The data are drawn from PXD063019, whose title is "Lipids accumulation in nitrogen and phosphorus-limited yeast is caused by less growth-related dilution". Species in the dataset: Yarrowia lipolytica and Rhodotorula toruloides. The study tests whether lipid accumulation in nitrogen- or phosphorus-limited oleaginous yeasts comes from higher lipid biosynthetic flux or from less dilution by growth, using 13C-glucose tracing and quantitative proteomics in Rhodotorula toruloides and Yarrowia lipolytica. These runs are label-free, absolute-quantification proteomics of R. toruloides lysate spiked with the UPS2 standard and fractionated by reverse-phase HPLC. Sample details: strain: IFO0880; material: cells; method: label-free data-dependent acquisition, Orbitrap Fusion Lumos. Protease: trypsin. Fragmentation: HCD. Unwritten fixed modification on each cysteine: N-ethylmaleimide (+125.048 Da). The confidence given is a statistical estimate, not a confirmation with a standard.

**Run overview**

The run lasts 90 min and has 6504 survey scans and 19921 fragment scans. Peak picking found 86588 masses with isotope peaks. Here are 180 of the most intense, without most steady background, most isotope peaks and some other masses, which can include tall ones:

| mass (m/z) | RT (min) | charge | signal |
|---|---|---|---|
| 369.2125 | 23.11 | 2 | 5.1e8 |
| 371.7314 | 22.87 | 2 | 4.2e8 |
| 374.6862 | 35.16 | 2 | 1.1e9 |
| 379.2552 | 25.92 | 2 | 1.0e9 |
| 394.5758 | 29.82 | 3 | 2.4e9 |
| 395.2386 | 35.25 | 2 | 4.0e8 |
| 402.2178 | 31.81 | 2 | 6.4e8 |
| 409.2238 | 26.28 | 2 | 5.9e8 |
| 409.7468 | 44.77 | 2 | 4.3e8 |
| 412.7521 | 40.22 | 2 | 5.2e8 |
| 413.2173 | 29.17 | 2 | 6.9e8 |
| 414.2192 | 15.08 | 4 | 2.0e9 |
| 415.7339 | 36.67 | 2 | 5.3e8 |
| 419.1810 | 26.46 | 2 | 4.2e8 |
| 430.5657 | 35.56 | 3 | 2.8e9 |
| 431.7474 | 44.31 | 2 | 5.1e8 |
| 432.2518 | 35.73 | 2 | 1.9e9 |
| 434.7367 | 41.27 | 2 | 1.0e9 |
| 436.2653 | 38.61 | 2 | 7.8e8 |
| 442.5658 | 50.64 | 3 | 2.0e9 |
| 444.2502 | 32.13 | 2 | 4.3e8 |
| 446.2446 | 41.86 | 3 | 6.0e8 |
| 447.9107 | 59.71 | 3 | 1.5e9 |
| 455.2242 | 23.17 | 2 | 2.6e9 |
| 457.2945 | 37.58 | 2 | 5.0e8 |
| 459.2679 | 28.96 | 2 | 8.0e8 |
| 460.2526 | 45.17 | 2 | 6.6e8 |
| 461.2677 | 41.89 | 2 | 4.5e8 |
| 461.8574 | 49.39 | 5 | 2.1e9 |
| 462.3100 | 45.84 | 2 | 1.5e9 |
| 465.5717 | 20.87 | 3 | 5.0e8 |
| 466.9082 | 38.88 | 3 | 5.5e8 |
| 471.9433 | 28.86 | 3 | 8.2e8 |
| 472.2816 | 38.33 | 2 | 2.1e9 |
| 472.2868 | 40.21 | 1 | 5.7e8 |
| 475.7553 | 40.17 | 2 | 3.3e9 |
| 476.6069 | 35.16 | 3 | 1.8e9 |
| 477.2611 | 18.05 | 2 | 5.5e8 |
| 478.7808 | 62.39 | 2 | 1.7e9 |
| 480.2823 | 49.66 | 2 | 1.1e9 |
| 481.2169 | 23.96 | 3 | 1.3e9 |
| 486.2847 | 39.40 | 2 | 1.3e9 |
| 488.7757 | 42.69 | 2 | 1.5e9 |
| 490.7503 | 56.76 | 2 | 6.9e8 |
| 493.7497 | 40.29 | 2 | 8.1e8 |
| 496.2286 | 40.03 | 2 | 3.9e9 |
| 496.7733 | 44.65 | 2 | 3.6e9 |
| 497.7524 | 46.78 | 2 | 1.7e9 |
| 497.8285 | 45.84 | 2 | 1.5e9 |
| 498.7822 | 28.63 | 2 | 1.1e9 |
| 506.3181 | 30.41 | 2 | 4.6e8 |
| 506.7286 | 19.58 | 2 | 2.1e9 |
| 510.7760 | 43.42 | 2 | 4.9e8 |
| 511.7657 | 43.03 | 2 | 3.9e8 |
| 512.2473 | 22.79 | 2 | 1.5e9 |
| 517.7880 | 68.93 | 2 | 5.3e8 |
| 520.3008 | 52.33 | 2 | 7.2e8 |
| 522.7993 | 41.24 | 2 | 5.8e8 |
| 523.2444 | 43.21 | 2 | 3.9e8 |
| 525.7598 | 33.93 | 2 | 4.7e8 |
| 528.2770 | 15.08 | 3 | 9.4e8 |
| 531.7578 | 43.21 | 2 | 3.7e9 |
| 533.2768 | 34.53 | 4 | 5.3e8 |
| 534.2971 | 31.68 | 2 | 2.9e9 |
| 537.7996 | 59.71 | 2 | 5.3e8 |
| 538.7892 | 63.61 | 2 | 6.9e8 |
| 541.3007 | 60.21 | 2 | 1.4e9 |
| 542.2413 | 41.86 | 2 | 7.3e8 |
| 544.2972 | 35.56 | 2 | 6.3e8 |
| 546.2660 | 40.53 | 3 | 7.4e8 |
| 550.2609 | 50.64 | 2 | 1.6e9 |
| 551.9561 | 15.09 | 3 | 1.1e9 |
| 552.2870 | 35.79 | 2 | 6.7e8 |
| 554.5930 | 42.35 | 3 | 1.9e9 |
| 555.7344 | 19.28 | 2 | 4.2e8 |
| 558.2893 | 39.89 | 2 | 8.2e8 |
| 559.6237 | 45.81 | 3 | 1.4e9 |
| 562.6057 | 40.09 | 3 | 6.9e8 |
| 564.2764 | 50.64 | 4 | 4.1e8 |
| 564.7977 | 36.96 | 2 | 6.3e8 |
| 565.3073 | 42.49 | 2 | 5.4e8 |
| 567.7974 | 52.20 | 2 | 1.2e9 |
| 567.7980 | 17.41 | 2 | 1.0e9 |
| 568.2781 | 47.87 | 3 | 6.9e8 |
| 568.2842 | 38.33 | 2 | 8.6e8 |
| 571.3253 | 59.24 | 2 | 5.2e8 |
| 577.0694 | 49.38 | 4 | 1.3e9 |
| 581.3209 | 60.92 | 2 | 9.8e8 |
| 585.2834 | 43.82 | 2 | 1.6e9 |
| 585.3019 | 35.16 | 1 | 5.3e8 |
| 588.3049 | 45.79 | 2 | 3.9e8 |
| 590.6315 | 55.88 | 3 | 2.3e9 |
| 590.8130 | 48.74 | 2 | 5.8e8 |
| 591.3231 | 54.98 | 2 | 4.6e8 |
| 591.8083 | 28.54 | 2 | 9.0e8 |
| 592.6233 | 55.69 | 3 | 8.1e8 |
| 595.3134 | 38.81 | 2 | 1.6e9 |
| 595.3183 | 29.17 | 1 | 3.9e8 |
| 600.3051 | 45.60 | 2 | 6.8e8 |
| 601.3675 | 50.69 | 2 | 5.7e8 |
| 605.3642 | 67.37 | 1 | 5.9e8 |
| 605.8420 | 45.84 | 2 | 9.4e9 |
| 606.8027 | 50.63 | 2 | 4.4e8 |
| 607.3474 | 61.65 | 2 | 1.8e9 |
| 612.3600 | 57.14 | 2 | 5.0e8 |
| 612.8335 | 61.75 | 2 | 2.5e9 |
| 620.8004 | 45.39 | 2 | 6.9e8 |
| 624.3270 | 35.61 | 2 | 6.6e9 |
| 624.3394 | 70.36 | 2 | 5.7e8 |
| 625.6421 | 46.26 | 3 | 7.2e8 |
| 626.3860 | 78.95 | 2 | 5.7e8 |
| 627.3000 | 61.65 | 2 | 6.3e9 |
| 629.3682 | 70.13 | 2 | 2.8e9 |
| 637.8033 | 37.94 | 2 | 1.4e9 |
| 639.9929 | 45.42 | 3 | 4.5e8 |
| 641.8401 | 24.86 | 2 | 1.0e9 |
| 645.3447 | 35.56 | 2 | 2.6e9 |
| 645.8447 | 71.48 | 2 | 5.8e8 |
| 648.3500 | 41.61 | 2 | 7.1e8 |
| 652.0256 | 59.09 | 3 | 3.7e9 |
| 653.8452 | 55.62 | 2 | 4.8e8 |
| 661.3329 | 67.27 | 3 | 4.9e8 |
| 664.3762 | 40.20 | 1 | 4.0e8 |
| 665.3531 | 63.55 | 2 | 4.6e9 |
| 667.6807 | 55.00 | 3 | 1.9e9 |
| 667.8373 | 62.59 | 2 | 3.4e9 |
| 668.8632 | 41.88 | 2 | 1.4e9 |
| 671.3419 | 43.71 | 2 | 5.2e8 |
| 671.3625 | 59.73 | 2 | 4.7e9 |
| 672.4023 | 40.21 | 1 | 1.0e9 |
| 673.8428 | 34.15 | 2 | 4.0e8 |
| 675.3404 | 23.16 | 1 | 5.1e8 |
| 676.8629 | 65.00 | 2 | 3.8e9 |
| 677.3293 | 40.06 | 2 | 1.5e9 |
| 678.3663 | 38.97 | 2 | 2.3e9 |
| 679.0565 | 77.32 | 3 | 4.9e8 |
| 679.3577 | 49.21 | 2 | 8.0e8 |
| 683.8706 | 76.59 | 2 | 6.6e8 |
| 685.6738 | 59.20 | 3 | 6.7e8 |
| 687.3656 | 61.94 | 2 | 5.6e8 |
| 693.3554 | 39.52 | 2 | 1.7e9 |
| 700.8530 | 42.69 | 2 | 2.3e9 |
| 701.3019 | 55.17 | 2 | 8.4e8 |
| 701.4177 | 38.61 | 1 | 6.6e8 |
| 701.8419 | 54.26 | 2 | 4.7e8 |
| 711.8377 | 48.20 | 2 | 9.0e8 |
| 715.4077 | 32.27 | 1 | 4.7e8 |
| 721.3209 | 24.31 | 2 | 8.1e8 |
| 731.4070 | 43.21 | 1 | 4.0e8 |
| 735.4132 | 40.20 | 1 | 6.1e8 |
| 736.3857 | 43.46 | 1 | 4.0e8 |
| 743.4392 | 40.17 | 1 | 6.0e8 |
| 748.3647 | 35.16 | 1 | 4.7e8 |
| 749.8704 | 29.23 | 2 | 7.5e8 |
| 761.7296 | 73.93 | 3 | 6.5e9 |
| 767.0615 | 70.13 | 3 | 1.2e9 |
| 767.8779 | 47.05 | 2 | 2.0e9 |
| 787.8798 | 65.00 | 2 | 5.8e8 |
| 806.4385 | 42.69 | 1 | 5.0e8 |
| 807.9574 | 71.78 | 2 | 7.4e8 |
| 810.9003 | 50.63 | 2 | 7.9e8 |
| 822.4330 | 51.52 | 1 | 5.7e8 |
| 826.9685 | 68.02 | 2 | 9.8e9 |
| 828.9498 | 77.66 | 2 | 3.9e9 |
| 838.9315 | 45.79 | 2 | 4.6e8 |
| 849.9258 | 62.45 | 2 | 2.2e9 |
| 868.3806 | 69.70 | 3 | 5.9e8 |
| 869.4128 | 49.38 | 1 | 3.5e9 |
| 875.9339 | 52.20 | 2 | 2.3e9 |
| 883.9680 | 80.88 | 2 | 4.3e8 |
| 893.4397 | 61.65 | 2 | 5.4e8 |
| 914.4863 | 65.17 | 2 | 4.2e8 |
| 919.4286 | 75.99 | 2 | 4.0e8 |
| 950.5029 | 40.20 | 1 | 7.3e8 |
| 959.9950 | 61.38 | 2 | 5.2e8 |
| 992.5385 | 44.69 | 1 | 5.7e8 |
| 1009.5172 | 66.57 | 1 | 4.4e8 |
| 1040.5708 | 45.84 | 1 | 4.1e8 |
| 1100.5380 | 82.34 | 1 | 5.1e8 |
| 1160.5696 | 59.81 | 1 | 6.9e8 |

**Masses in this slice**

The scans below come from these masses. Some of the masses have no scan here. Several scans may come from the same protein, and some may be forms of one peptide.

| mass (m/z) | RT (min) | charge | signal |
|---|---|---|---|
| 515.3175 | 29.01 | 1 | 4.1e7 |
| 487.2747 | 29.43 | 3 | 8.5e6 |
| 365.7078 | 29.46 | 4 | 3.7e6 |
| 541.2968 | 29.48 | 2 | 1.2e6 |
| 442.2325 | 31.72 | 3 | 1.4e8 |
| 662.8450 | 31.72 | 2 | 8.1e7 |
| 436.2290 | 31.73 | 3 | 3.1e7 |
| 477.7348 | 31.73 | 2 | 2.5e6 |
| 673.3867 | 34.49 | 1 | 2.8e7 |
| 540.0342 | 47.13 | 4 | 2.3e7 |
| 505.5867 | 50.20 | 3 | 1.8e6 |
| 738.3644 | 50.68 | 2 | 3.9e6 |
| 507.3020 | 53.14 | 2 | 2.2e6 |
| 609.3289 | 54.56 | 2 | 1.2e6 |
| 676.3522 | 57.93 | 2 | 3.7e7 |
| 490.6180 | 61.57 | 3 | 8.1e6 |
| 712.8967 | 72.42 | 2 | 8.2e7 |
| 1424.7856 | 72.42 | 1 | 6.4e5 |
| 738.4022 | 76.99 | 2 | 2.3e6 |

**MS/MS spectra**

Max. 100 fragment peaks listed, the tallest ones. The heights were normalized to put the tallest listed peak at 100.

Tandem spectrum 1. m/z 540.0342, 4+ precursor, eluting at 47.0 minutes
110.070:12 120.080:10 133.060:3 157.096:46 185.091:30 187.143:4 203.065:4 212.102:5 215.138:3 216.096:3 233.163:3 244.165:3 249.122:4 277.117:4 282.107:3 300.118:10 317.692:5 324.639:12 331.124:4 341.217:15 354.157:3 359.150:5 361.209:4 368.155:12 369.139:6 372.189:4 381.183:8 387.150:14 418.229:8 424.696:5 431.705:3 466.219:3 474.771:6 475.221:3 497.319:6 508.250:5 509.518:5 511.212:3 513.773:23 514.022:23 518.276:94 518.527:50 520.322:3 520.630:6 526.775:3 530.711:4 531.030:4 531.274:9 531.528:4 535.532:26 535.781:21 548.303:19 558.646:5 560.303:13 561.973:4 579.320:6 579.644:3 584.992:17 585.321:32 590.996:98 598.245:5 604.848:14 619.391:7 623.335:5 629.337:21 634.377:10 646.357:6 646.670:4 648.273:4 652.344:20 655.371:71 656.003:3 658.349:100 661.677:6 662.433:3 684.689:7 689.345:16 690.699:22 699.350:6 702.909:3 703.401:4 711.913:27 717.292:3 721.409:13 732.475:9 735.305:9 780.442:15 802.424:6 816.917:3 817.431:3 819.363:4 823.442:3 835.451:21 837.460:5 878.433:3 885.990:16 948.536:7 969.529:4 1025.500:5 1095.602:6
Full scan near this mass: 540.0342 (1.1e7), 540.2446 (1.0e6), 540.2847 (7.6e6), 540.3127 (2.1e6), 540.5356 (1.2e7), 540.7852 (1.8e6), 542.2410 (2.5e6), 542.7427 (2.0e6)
Annotated peaks: 244.165 y2 +PK | 341.217 y3 +P | 497.319 y4 +R | 634.377 y5 +H | 317.692 y5^2+ | 721.409 y6 +S | 361.209 y6^2+ | 835.451 y7 +N | 418.229 y7^2+ | 948.536 y8 +I | 474.771 y8^2+ | 1095.602 y9 +F | 548.303 y9^2+ | 604.848 y10^2+ +I | 655.371 y11^2+ +T | 711.913 y12^2+ +L | 780.442 y13^2+ +H | 520.630 y13^3+ | 837.460 y14^2+ +N | 558.646 y14^3+ | 885.990 y15^2+ +P | 590.996 y15^3+ | 629.337 y16^3+ +D | 658.349 y17^3+ +S | 690.699 y18^3+ +P | 518.276 y18^4+ | 185.091 b2 +SP | 387.150 b4 +SD | 598.245 b6 +PN | 735.305 b7 +H | 368.155 b7^2+ | 424.696 b8^2+ +L | 475.221 b9^2+ +T | 703.401 y6-H2O | 702.909 y12-H2O^2+ | 369.139 b4-H2O | 717.292 b7-H2O | 359.150 b7-H2O^2+ | 466.219 b9-H2O^2+ | 157.096 a2 | 535.532 p-H2O^4+ | 535.781 p-NH3^4+ | 187.143 internal-LT-CO | 203.065 internal-SD | 212.102 internal-PN | 215.138 internal-LT | 282.107 internal-PSD-H2O | 300.118 internal-PSD | 511.212 internal-PSDPN | 648.273 internal-PSDPNH | 110.070 imm(H) | 120.080 imm(F) | 518.527 y18^4+ iso1
Interpretation: SPSDPNHLTIFINSHRPPK
Certainty: secure, 99%
Lower-ranked matches: none in contention
Protein: FGENESH: predicted gene_6.509 protein (FGENESH: predicted gene_6.509, A0A0K3CKI8)

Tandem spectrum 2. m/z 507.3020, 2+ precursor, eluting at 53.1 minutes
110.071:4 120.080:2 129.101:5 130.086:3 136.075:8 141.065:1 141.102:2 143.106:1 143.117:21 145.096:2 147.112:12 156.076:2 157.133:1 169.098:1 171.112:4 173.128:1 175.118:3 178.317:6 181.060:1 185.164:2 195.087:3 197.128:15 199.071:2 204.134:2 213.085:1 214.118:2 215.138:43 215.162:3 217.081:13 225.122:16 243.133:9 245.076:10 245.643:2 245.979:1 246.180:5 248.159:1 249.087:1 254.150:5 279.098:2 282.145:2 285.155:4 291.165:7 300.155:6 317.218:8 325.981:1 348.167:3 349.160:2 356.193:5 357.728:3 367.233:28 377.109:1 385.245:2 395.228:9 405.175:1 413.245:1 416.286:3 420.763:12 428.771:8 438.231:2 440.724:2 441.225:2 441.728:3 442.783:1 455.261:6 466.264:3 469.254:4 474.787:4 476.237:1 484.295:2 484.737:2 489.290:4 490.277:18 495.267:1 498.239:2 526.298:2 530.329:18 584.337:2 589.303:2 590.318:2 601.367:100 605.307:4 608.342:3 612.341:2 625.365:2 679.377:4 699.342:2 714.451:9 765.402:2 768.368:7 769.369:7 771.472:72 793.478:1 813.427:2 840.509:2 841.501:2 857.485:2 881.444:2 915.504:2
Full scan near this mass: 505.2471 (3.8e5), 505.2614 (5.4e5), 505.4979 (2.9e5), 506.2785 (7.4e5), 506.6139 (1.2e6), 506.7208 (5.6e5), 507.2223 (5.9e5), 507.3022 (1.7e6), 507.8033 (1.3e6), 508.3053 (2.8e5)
Annotated peaks: 147.112 y1 +K | 246.180 y2 +V | 317.218 y3 +A | 416.286 y4 +V | 530.329 y5 +N | 601.367 y6 +A | 714.451 y7 +I | 357.728 y7^2+ | 771.472 y8 +G | 442.783 y9^2+ +L | 243.133 b2 +EL | 300.155 b3 +G | 129.101 y1-H2O | 130.086 y1-NH3 | 584.337 y6-NH3 | 225.122 b2-H2O | 282.145 b3-H2O | 395.228 b4-H2O | 466.264 b5-H2O | 679.377 b7-H2O | 215.138 a2 | 143.117 internal-LG-CO | 171.112 internal-LG | 214.118 internal-NV | 285.155 internal-ANV | 356.193 internal-GIAN
Interpretation: ELGIANVAVK
Certainty: secure, 99%
Lower-ranked matches: none in contention
Protein: BY PROTMAP: gi|472582241|gb|EMS19937.1| RanBP1 domain containing protein [Rhodosporidium toruloides NP11] gi|647399656|emb|CDR44554.1| RHTO0S09e06150g1_1 [Rhodosporidium toruloides] (FGENESH: predicted gene_11.90, A0A0K3CLA5)

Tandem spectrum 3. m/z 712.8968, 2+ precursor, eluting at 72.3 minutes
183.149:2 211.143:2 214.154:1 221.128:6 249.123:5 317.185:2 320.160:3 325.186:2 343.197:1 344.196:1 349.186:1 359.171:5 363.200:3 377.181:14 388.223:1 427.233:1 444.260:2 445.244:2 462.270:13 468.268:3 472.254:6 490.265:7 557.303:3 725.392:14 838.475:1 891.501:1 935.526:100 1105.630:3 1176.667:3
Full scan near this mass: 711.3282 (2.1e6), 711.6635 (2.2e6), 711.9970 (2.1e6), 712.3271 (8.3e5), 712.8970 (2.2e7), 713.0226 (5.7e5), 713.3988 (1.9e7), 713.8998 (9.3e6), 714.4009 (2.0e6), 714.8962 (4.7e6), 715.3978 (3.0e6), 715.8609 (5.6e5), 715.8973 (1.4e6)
Annotated peaks: 557.303 y5 | 725.392 y7 +PA | 363.200 y7^2+ | 838.475 y8 +L | 935.526 y9 +P | 468.268 y9^2+ | 1105.630 y11 +GI | 1176.667 y12 +A | 249.123 b2 +TF | 320.160 b3 +A | 377.181 b4 +G | 490.265 b5 +I | 359.171 b4-H2O | 472.254 b5-H2O | 221.128 a2 | 349.186 a4 | 462.270 a5 | 183.149 internal-IP-CO | 211.143 internal-IP
Interpretation: TFAGIPLPAPSTPR
Certainty: secure, 99%
Lower-ranked matches: none in contention
Protein: 60s ribosomal protein l7 (AAT19DRAFT_13756, A0A2T0ACG3)

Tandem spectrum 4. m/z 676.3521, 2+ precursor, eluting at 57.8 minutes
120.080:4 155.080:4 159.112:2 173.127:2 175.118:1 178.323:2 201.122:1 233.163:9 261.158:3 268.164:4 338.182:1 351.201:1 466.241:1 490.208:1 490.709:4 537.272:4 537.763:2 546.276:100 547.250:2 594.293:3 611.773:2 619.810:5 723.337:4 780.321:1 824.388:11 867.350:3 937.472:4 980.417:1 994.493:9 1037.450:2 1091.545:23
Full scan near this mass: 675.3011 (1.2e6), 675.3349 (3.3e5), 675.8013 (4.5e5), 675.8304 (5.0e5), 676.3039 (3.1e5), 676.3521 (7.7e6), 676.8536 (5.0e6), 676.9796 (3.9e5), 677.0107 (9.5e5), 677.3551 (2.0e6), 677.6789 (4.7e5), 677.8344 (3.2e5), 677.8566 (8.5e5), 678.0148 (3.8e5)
Annotated peaks: 175.118 y1 +R | 338.182 y2 +Y | 466.241 y3 +Q | 594.293 y4 +Q | 723.337 y5 +E | 824.388 y6 +T | 937.472 y7 +L | 994.493 y8 +G | 1091.545 y9 +P | 546.276 y9^2+ | 619.810 y10^2+ +F | 261.158 b2 +LF | 537.272 y9-H2O^2+ | 537.763 y9-NH3^2+ | 233.163 a2 | 155.080 internal-PG | 268.164 internal-PGL | 120.080 imm(F)
Interpretation: LFPGLTEQQYR
Certainty: secure, 99%
Lower-ranked matches: none in contention
Protein: Putative regulation of translational elongation-related protein (FGENESH: predicted gene_4.157, A0A0K3CD99)

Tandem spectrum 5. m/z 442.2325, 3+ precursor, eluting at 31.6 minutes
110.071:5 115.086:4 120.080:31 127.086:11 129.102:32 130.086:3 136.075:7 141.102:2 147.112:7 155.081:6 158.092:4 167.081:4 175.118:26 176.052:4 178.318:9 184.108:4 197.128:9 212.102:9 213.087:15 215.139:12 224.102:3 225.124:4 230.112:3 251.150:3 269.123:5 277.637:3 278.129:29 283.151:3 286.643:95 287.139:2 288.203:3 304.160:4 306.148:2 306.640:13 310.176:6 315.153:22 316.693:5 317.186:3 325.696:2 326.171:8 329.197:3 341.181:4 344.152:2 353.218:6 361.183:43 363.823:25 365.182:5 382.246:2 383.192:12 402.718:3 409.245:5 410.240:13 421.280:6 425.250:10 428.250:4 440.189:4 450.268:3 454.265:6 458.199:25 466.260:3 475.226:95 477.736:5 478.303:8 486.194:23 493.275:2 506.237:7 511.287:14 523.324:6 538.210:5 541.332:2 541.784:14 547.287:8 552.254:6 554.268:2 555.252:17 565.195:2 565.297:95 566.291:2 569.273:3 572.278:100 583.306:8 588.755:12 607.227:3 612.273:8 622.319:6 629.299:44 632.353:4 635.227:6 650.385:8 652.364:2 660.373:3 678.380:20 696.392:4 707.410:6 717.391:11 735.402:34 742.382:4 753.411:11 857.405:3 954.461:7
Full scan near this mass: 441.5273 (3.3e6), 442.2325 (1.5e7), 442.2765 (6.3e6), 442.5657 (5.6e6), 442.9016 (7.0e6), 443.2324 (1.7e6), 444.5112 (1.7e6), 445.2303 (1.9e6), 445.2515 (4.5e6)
Annotated peaks: 175.118 y1 +R | 304.160 y2 +E | 361.183 y3 +G | 475.226 y4 +N | 572.278 y5 +P | 286.643 y5^2+ | 629.299 y6 +G | 315.153 y6^2+ | 742.382 y7 +L | 857.405 y8 +D | 954.461 y9 +P | 477.736 y9^2+ | 541.784 y10^2+ +K | 583.306 b5 | 696.392 b6 +L | 753.411 b7 +G | 158.092 y1-NH3 | 344.152 y3-NH3 | 458.199 y4-NH3 | 554.268 y5-H2O | 555.252 y5-NH3 | 277.637 y5-H2O^2+ | 278.129 y5-NH3^2+ | 612.273 y6-NH3 | 306.148 y6-H2O^2+ | 306.640 y6-NH3^2+ | 225.124 b2-H2O | 353.218 b3-H2O | 450.268 b4-H2O | 565.297 b5-H2O | 283.151 b5-H2O^2+ | 678.380 b6-H2O | 735.402 b7-H2O | 215.139 a2 | 127.086 internal-GP-CO | 155.081 internal-GP | 184.108 internal-PN-CO | 212.102 internal-PN | 213.087 internal-PD | 269.123 internal-GPN | 326.171 internal-PDL | 341.181 internal-KPD | 383.192 internal-PDLG | 454.265 internal-LKPD
Interpretation: ELKPDLGPNGER
Certainty: secure, 99%
Lower-ranked matches: none in contention
Protein: Imidazole glycerol phosphate synthase hisHF (FGENESH: predicted gene_1.639, A0A0K3C7J2)

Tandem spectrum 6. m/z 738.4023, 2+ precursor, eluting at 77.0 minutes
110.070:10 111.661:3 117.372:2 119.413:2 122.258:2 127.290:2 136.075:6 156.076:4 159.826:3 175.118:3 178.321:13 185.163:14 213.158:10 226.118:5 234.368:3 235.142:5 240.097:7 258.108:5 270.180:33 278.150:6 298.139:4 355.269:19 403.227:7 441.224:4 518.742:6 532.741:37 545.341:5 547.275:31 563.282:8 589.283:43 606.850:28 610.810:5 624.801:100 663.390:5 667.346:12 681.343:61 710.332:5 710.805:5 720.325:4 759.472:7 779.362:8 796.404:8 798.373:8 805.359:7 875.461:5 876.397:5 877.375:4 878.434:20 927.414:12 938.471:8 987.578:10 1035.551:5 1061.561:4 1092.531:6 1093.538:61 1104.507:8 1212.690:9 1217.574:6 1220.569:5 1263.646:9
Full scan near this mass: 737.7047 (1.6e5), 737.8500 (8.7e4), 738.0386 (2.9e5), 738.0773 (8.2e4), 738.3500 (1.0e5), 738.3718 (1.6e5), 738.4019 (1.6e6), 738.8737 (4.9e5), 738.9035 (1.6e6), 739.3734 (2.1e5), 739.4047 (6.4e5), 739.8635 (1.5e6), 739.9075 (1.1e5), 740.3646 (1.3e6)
Annotated peaks: 156.076 y1 +H | 441.224 y3 +WV | 796.404 y7 | 1093.538 y10 +PAE | 547.275 y10^2+ | 1263.646 y12 +GL | 213.158 b2 +LV | 270.180 b3 +G | 185.163 a2 | 298.139 internal-PAE | 110.070 imm(H)
Interpretation: LVGLPAEANGIWVH
Certainty: favoured, 65%
Lower-ranked matches: none in contention
Protein: FGENESH: predicted gene_6.509 protein (FGENESH: predicted gene_6.509, A0A0K3CKI8), if the peptide is right

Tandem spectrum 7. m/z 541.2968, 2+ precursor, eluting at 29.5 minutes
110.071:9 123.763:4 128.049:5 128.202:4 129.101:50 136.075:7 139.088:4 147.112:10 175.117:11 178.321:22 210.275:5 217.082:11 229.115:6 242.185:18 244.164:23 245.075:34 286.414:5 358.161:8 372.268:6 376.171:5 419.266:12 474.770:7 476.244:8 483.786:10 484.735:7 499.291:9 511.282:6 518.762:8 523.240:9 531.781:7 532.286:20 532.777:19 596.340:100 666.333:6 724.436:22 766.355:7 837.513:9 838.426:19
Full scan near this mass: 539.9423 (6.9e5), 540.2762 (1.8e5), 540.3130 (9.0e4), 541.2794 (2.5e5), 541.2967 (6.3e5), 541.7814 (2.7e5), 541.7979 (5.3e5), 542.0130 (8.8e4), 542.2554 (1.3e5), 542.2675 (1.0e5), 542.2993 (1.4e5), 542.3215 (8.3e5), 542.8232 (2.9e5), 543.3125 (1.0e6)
Annotated peaks: 147.112 y1 +K | 244.164 y2 +P | 499.291 y5 +PSA | 596.340 y6 +P | 724.436 y7 +K | 837.513 y8 +L | 419.266 y8^2+ | 483.786 y9^2+ +E | 245.075 b2 +DE | 358.161 b3 +L | 838.426 b8 | 129.101 y1-H2O | 217.082 a2 | 532.286 p-H2O^2+ | 532.777 p-NH3^2+ | 242.185 internal-LK
Interpretation: DELKPPSAPK
Certainty: secure, 99%
Lower-ranked matches: none in contention
Protein: BY PROTMAP: gi|472582241|gb|EMS19937.1| RanBP1 domain containing protein [Rhodosporidium toruloides NP11] gi|647399656|emb|CDR44554.1| RHTO0S09e06150g1_1 [Rhodosporidium toruloides] (FGENESH: predicted gene_11.90, A0A0K3CLA5)

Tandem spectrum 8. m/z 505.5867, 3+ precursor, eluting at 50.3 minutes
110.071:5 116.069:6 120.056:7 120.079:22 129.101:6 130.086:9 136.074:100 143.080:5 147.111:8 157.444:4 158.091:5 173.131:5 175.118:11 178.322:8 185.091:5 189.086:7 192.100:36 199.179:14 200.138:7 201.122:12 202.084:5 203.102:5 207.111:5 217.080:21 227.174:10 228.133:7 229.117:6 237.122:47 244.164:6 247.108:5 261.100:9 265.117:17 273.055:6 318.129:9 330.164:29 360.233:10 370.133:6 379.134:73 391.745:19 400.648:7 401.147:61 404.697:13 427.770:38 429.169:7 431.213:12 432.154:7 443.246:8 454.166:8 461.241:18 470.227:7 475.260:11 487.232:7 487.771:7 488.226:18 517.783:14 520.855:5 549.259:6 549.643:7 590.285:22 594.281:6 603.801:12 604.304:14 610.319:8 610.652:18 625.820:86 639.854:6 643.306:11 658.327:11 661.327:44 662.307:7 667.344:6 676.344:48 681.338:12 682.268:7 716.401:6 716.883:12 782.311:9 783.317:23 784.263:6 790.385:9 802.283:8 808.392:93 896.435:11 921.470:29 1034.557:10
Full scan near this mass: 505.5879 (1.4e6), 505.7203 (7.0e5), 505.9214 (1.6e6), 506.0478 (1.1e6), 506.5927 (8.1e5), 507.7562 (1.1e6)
Annotated peaks: 147.111 y1 +K | 360.233 y3 +GR | 475.260 y4 +D | 590.285 y5 +D | 661.327 y6 +A | 808.392 y7 +F | 404.697 y7^2+ | 921.470 y8 +I | 461.241 y8^2+ | 1034.557 y9 +L | 517.783 y9^2+ | 625.820 y11^2+ +SE | 676.344 y12^2+ +T | 265.117 b2 +YT | 594.281 b5 +SEL | 129.101 y1-H2O | 130.086 y1-NH3 | 643.306 y6-H2O | 790.385 y7-H2O | 667.344 y12-H2O^2+ | 247.108 b2-H2O | 237.122 a2 | 189.086 internal-TS | 199.179 internal-LI-CO | 217.080 internal-SE | 227.174 internal-LI | 318.129 internal-TSE | 330.164 internal-SEL | 431.213 internal-TSEL | 443.246 internal-SELI | 120.079 imm(F) | 136.074 imm(Y)
Interpretation: YTSELIFADDGRK
Certainty: secure, 99%
Lower-ranked matches: none in contention
Protein: FGENESH: predicted gene_6.509 protein (FGENESH: predicted gene_6.509, A0A0K3CKI8)

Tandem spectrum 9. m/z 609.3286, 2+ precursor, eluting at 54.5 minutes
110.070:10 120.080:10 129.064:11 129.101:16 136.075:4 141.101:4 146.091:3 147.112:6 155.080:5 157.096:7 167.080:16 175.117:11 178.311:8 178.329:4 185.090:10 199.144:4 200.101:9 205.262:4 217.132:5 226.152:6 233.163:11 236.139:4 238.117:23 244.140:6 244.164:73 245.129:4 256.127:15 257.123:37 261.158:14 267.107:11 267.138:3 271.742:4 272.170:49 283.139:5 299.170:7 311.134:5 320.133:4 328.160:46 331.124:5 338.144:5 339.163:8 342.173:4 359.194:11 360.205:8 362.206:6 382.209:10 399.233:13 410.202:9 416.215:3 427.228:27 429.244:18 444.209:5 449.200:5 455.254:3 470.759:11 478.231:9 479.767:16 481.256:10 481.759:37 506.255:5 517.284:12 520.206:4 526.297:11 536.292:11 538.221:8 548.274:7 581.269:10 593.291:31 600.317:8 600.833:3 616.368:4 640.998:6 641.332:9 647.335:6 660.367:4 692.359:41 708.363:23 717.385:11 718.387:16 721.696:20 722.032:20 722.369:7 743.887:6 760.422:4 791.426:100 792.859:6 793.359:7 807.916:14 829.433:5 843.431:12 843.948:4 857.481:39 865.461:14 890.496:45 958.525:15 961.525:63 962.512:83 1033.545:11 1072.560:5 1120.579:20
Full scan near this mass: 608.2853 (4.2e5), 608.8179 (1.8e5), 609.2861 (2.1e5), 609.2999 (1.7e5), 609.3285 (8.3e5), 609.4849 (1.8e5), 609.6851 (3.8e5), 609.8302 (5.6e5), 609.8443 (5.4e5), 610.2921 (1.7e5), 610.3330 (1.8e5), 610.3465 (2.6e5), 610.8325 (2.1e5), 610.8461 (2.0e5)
Annotated peaks: 147.112 y1 +K | 244.164 y2 +P | 359.194 y3 +D | 506.255 y4 +F | 593.291 y5 +S | 692.359 y6 +V | 791.426 y7 +V | 890.496 y8 +V | 961.525 y9 +A | 129.064 b2 +GA | 257.123 b3 +Q | 328.160 b4 +A | 427.228 b5 +V | 526.297 b6 +V | 129.101 y1-H2O | 226.152 y2-H2O | 1072.560 y10-NH3 | 536.292 y10-H2O^2+ | 311.134 b4-NH3 | 410.202 b5-NH3 | 399.233 a5 | 600.317 p-H2O^2+ | 299.170 internal-QAV | 449.200 internal-VSFD | 120.080 imm(F)
Interpretation: GAQAVVVSFDPK
Certainty: secure, 99%
Lower-ranked matches: none in contention
Protein: Imidazole glycerol phosphate synthase hisHF (FGENESH: predicted gene_1.639, A0A0K3C7J2)

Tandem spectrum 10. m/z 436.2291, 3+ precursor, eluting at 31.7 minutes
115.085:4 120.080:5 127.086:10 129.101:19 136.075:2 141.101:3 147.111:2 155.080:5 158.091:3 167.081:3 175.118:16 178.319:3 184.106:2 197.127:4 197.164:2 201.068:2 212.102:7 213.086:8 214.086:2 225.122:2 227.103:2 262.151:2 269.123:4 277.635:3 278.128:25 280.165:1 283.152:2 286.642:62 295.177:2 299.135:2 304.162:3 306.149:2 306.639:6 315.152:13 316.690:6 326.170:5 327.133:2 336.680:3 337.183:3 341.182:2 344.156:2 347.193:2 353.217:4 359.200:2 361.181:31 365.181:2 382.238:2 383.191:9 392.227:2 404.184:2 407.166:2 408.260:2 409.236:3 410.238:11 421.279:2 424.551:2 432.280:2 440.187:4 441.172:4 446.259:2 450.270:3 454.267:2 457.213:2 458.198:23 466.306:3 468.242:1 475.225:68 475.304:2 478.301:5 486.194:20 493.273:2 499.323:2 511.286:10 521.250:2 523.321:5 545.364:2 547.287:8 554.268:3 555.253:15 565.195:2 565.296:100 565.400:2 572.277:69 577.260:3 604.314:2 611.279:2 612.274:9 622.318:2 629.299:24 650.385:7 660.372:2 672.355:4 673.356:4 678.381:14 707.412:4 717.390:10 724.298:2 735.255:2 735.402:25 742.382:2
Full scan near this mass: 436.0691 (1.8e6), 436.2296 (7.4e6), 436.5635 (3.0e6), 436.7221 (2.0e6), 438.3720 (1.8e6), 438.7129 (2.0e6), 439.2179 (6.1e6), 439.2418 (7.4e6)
Relative to scan 5, the neutral mass is about 18.01 Da lighter. Shared peaks include that scan's y2, y3, y4, y5, y5^2+, y6, y6^2+ and y7. Moved by the same mass: scan 5's b5 to 565.296, b6 to 678.381, b7 to 735.402.
Annotated peaks: 175.118 y1 +R | 304.162 y2 +E | 361.181 y3 +G | 475.225 y4 +N | 572.277 y5 +P | 286.642 y5^2+ | 629.299 y6 +G | 315.152 y6^2+ | 742.382 y7 +L | 225.122 b2 +[Glu->pyro-Glu]-EL | 353.217 b3 +K | 450.270 b4 +P | 565.296 b5 +D | 283.152 b5^2+ | 678.381 b6 +L | 735.402 b7 +G | 158.091 y1-NH3 | 344.156 y3-NH3 | 457.213 y4-H2O | 458.198 y4-NH3 | 554.268 y5-H2O | 555.253 y5-NH3 | 277.635 y5-H2O^2+ | 278.128 y5-NH3^2+ | 612.274 y6-NH3 | 306.149 y6-H2O^2+ | 306.639 y6-NH3^2+ | 547.287 b5-H2O | 660.372 b6-H2O | 717.390 b7-H2O | 359.200 b7-H2O^2+ | 197.127 a2 | 650.385 a6 | 707.412 a7 | 127.086 internal-GP-CO | 155.080 internal-GP | 184.106 internal-PN-CO | 212.102 internal-PN | 213.086 internal-PD | 269.123 internal-GPN | 326.170 internal-PDL | 341.182 internal-KPD | 383.191 internal-PDLG | 454.267 internal-LKPD
Interpretation: [Glu->pyro-Glu]-ELKPDLGPNGER
Certainty: favoured, 70%
Lower-ranked matches: none in contention
Protein: Imidazole glycerol phosphate synthase hisHF (FGENESH: predicted gene_1.639, A0A0K3C7J2), if the peptide is right

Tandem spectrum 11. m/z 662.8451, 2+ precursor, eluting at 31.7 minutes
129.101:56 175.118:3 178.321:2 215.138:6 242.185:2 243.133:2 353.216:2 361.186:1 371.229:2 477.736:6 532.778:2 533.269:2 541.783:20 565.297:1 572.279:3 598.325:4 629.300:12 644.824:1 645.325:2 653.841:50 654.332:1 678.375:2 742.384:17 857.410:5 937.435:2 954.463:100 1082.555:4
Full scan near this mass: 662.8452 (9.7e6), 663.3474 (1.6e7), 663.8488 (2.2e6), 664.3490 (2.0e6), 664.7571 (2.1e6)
Same neutral mass as scan 5, at another charge and at about the same time. Shared peaks include that scan's y3, y5, y6, y7, y8, y9, y9^2+ and y10^2+.
Annotated peaks: 175.118 y1 +R | 361.186 y3 +GE | 572.279 y5 +PN | 629.300 y6 +G | 742.384 y7 +L | 857.410 y8 +D | 954.463 y9 +P | 477.736 y9^2+ | 1082.555 y10 +K | 541.783 y10^2+ | 598.325 y11^2+ +L | 243.133 b2 +EL | 371.229 b3 +K | 937.435 y9-NH3 | 532.778 y10-H2O^2+ | 533.269 y10-NH3^2+ | 353.216 b3-H2O | 565.297 b5-H2O | 678.375 b6-H2O | 215.138 a2 | 653.841 p-H2O^2+ | 654.332 p-NH3^2+ | 242.185 internal-LK
Interpretation: ELKPDLGPNGER
Certainty: secure, 99%
Lower-ranked matches: none in contention
Protein: Imidazole glycerol phosphate synthase hisHF (FGENESH: predicted gene_1.639, A0A0K3C7J2)

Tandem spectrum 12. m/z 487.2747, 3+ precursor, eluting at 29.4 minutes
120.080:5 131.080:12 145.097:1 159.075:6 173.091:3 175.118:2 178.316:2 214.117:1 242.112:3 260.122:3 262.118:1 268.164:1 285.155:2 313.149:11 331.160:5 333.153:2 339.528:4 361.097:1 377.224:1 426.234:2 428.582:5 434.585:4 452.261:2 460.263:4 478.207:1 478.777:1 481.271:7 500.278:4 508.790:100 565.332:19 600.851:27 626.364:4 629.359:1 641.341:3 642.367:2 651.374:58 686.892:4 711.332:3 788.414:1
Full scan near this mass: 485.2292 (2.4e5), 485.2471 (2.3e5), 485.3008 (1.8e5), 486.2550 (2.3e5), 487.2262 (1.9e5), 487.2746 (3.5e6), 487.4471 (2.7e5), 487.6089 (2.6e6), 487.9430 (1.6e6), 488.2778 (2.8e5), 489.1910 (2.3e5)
Annotated peaks: 175.118 y1 +R | 626.364 y6 | 460.263 y8^2+ +HR | 508.790 y9^2+ +P | 565.332 y10^2+ +I | 600.851 y11^2+ +A | 651.374 y12^2+ +T | 434.585 y12^3+ | 686.892 y13^2+ +A | 159.075 b2 +SA | 260.122 b3 +T | 331.160 b4 +A | 500.278 y9-NH3^2+ | 642.367 y12-H2O^2+ | 242.112 b3-H2O | 313.149 b4-H2O | 426.234 b5-H2O | 131.080 a2 | 481.271 p-H2O^3+ | 145.097 internal-AT-CO | 173.091 internal-AT | 268.164 internal-PLG
Interpretation: SATAIPHRPSPLGR
Certainty: secure, 99%
Lower-ranked matches: none in contention
Protein: Proteophosphoglycan ppg4 (FGENESH: predicted gene_12.99, A0A0K3CM82)

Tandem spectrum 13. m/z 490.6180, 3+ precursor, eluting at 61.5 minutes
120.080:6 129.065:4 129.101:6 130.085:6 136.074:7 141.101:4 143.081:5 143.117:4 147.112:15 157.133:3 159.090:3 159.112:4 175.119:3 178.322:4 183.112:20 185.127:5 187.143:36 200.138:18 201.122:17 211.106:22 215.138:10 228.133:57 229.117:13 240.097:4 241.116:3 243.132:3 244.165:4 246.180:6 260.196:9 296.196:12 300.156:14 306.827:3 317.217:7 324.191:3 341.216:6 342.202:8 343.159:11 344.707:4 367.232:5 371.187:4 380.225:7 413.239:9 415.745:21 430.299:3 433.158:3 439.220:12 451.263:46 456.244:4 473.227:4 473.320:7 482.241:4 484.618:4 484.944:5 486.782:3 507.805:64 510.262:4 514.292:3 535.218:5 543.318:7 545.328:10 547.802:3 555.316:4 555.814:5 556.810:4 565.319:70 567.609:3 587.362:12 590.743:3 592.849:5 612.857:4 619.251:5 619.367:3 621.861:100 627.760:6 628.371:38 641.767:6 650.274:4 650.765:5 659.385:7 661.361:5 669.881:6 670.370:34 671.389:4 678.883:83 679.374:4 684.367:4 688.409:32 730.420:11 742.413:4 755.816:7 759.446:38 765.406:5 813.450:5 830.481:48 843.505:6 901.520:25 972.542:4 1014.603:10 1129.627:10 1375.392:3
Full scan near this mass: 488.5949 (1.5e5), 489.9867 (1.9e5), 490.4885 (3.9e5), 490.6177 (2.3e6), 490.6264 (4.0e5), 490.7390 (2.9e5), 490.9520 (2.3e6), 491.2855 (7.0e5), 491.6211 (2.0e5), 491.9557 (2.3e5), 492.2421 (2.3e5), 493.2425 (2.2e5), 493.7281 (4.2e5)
Annotated peaks: 147.112 y1 +K | 473.320 y4 +GLR | 587.362 y5 +N | 688.409 y6 +T | 344.707 y6^2+ | 759.446 y7 +A | 380.225 y7^2+ | 830.481 y8 +A | 415.745 y8^2+ | 901.520 y9 +A | 451.263 y9^2+ | 1014.603 y10 +L | 507.805 y10^2+ | 1129.627 y11 +D | 565.319 y11^2+ | 621.861 y12^2+ +L | 678.883 y13^2+ +N | 228.133 b2 +LN | 341.216 b3 +L | 456.244 b4 +D | 129.101 y1-H2O | 130.085 y1-NH3 | 671.389 y6-NH3 | 742.413 y7-NH3 | 813.450 y8-NH3 | 556.810 y11-NH3^2+ | 612.857 y12-H2O^2+ | 669.881 y13-H2O^2+ | 670.370 y13-NH3^2+ | 211.106 b2-NH3 | 324.191 b3-NH3 | 439.220 b4-NH3 | 765.406 b8-NH3 | 200.138 a2 | 484.618 p-H2O^3+ | 484.944 p-NH3^3+ | 143.081 internal-AA | 157.133 internal-LA-CO | 185.127 internal-LA | 201.122 internal-LD-CO | 229.117 internal-LD | 300.156 internal-DLA | 342.202 internal-LDL | 343.159 internal-NLD | 413.239 internal-LDLA
Interpretation: LNLDLAAATNGLRK
Certainty: secure, 99%
Lower-ranked matches: none in contention
Protein: FGENESH: predicted gene_6.509 protein (FGENESH: predicted gene_6.509, A0A0K3CKI8)

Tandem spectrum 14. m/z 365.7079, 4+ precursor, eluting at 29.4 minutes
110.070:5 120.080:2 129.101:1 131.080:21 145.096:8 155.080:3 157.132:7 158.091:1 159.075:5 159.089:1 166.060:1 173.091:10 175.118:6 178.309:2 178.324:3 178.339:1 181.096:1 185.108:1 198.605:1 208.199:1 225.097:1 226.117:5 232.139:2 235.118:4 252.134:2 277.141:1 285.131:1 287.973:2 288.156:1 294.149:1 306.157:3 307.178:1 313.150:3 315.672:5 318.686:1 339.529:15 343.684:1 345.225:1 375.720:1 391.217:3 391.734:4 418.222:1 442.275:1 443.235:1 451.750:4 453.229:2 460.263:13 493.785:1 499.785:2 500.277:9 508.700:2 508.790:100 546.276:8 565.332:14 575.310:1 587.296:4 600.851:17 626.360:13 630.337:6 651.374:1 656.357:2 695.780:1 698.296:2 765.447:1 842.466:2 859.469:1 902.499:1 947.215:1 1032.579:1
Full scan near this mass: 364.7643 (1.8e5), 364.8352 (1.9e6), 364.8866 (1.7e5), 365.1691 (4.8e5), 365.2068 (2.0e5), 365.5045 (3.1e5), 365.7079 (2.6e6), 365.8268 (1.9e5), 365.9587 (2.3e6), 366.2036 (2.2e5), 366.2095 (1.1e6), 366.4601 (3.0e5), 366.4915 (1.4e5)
The same neutral mass as scan 12, in a different charge state and at about the same time. Recurring here: that scan's b2, y1, y6, y8^2+, y9^2+, y10^2+, y11^2+ and y12^2+.
Annotated peaks: 175.118 y1 +R | 232.139 y2 +G | 345.225 y3 +L | 442.275 y4 +P | 626.360 y6 +PS | 391.734 y7^2+ +R | 460.263 y8^2+ +H | 307.178 y8^3+ | 508.790 y9^2+ +P | 339.529 y9^3+ | 565.332 y10^2+ +I | 600.851 y11^2+ +A | 651.374 y12^2+ +T | 159.075 b2 +SA | 158.091 y1-NH3 | 902.499 y8-NH3 | 451.750 y8-NH3^2+ | 499.785 y9-H2O^2+ | 500.277 y9-NH3^2+ | 313.150 b4-H2O | 131.080 a2 | 145.096 internal-AT-CO | 155.080 internal-AT-H2O | 173.091 internal-AT | 235.118 internal-PH | 391.217 internal-PHR | 110.070 imm(H)
Interpretation: SATAIPHRPSPLGR
Certainty: secure, 99%
Lower-ranked matches: none in contention
Protein: Proteophosphoglycan ppg4 (FGENESH: predicted gene_12.99, A0A0K3CM82)

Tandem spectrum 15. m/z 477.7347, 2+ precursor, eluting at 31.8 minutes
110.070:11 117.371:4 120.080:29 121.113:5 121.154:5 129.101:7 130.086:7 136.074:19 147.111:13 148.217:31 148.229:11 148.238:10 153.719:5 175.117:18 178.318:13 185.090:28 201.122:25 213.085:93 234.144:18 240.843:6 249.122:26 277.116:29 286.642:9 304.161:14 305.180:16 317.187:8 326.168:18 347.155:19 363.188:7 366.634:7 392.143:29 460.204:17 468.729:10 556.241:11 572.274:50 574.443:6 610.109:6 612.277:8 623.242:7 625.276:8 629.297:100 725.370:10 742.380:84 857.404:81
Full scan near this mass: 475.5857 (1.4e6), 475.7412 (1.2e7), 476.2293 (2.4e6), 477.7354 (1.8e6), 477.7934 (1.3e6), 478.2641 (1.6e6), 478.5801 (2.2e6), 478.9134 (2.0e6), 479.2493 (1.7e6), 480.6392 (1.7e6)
Against scan 11, this peptide measures about 370.22 Da lighter. Recurring here: that scan's y1, y5, y6, y7 and y8.
Annotated peaks: 175.117 y1 +R | 304.161 y2 +E | 572.274 y5 +PNG | 286.642 y5^2+ | 629.297 y6 +G | 742.380 y7 +L | 857.404 y8 +D | 213.085 b2 +PD | 326.168 b3 +L | 612.277 y6-NH3 | 185.090 a2 | 468.729 p-H2O^2+
Interpretation: PDLGPNGER
Certainty: secure, 99%
Lower-ranked matches: none in contention
Protein: Imidazole glycerol phosphate synthase hisHF (FGENESH: predicted gene_1.639, A0A0K3C7J2)

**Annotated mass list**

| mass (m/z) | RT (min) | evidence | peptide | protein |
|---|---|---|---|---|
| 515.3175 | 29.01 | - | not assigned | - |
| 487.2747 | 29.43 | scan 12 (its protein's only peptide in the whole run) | SATAIPHRPSPLGR | Proteophosphoglycan ppg4 (A0A0K3CM82) (rests on one peptide) |
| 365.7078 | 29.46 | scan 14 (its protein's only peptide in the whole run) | SATAIPHRPSPLGR | Proteophosphoglycan ppg4 (A0A0K3CM82) (rests on one peptide) |
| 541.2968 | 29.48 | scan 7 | DELKPPSAPK | BY PROTMAP: gi|472582241|gb|EMS19937.1| RanBP1 domain containing protein [Rhodosporidium toruloides NP11] gi|647399656|emb|CDR44554.1| RHTO0S09e06150g1_1 [Rhodosporidium toruloides] (A0A0K3CLA5) |
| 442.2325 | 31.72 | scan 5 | ELKPDLGPNGER | Imidazole glycerol phosphate synthase hisHF (A0A0K3C7J2) |
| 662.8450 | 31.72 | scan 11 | ELKPDLGPNGER | Imidazole glycerol phosphate synthase hisHF (A0A0K3C7J2) |
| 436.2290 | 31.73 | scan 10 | [Glu->pyro-Glu]-ELKPDLGPNGER (uncertain) | Imidazole glycerol phosphate synthase hisHF (A0A0K3C7J2), if the peptide is right |
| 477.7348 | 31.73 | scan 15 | PDLGPNGER | Imidazole glycerol phosphate synthase hisHF (A0A0K3C7J2) |
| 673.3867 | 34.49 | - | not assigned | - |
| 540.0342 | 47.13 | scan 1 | SPSDPNHLTIFINSHRPPK | FGENESH: predicted gene_6.509 protein (A0A0K3CKI8) |
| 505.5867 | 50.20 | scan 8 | YTSELIFADDGRK | FGENESH: predicted gene_6.509 protein (A0A0K3CKI8) |
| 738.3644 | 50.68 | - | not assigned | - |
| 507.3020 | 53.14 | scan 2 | ELGIANVAVK | BY PROTMAP: gi|472582241|gb|EMS19937.1| RanBP1 domain containing protein [Rhodosporidium toruloides NP11] gi|647399656|emb|CDR44554.1| RHTO0S09e06150g1_1 [Rhodosporidium toruloides] (A0A0K3CLA5) |
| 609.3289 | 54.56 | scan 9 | GAQAVVVSFDPK | Imidazole glycerol phosphate synthase hisHF (A0A0K3C7J2) |
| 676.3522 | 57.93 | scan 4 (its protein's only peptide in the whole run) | LFPGLTEQQYR | Putative regulation of translational elongation-related protein (A0A0K3CD99) (rests on one peptide) |
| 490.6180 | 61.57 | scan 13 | LNLDLAAATNGLRK | FGENESH: predicted gene_6.509 protein (A0A0K3CKI8) |
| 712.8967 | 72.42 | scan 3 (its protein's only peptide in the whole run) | TFAGIPLPAPSTPR | 60s ribosomal protein l7 (A0A2T0ACG3) (rests on one peptide) |
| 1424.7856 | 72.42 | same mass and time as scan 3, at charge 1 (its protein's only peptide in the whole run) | TFAGIPLPAPSTPR | 60s ribosomal protein l7 (A0A2T0ACG3) (rests on one peptide) |
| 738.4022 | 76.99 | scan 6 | LVGLPAEANGIWVH (uncertain) | FGENESH: predicted gene_6.509 protein (A0A0K3CKI8), if the peptide is right |

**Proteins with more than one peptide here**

- Scans 1, 8 and 13: 3 peptides of FGENESH: predicted gene_6.509 protein (FGENESH: predicted gene_6.509, A0A0K3CKI8). These scans cover residues 513-526, 1297-1315 and 1515-1527 of its 1557 residues. Scan 6 may belong here too.
- Scans 2 and 7: 2 peptides of BY PROTMAP: gi|472582241|gb|EMS19937.1| RanBP1 domain containing protein [Rhodosporidium toruloides NP11] gi|647399656|emb|CDR44554.1| RHTO0S09e06150g1_1 [Rhodosporidium toruloides] (FGENESH: predicted gene_11.90, A0A0K3CLA5). These scans cover residues 394-403 and 736-745 of its 825 residues.
- Scans 5, 9, 11 and 15: 3 peptides of Imidazole glycerol phosphate synthase hisHF (FGENESH: predicted gene_1.639, A0A0K3C7J2). These scans cover residues 448-459 and 491-502 of its 620 residues. Scan 10 may belong here too.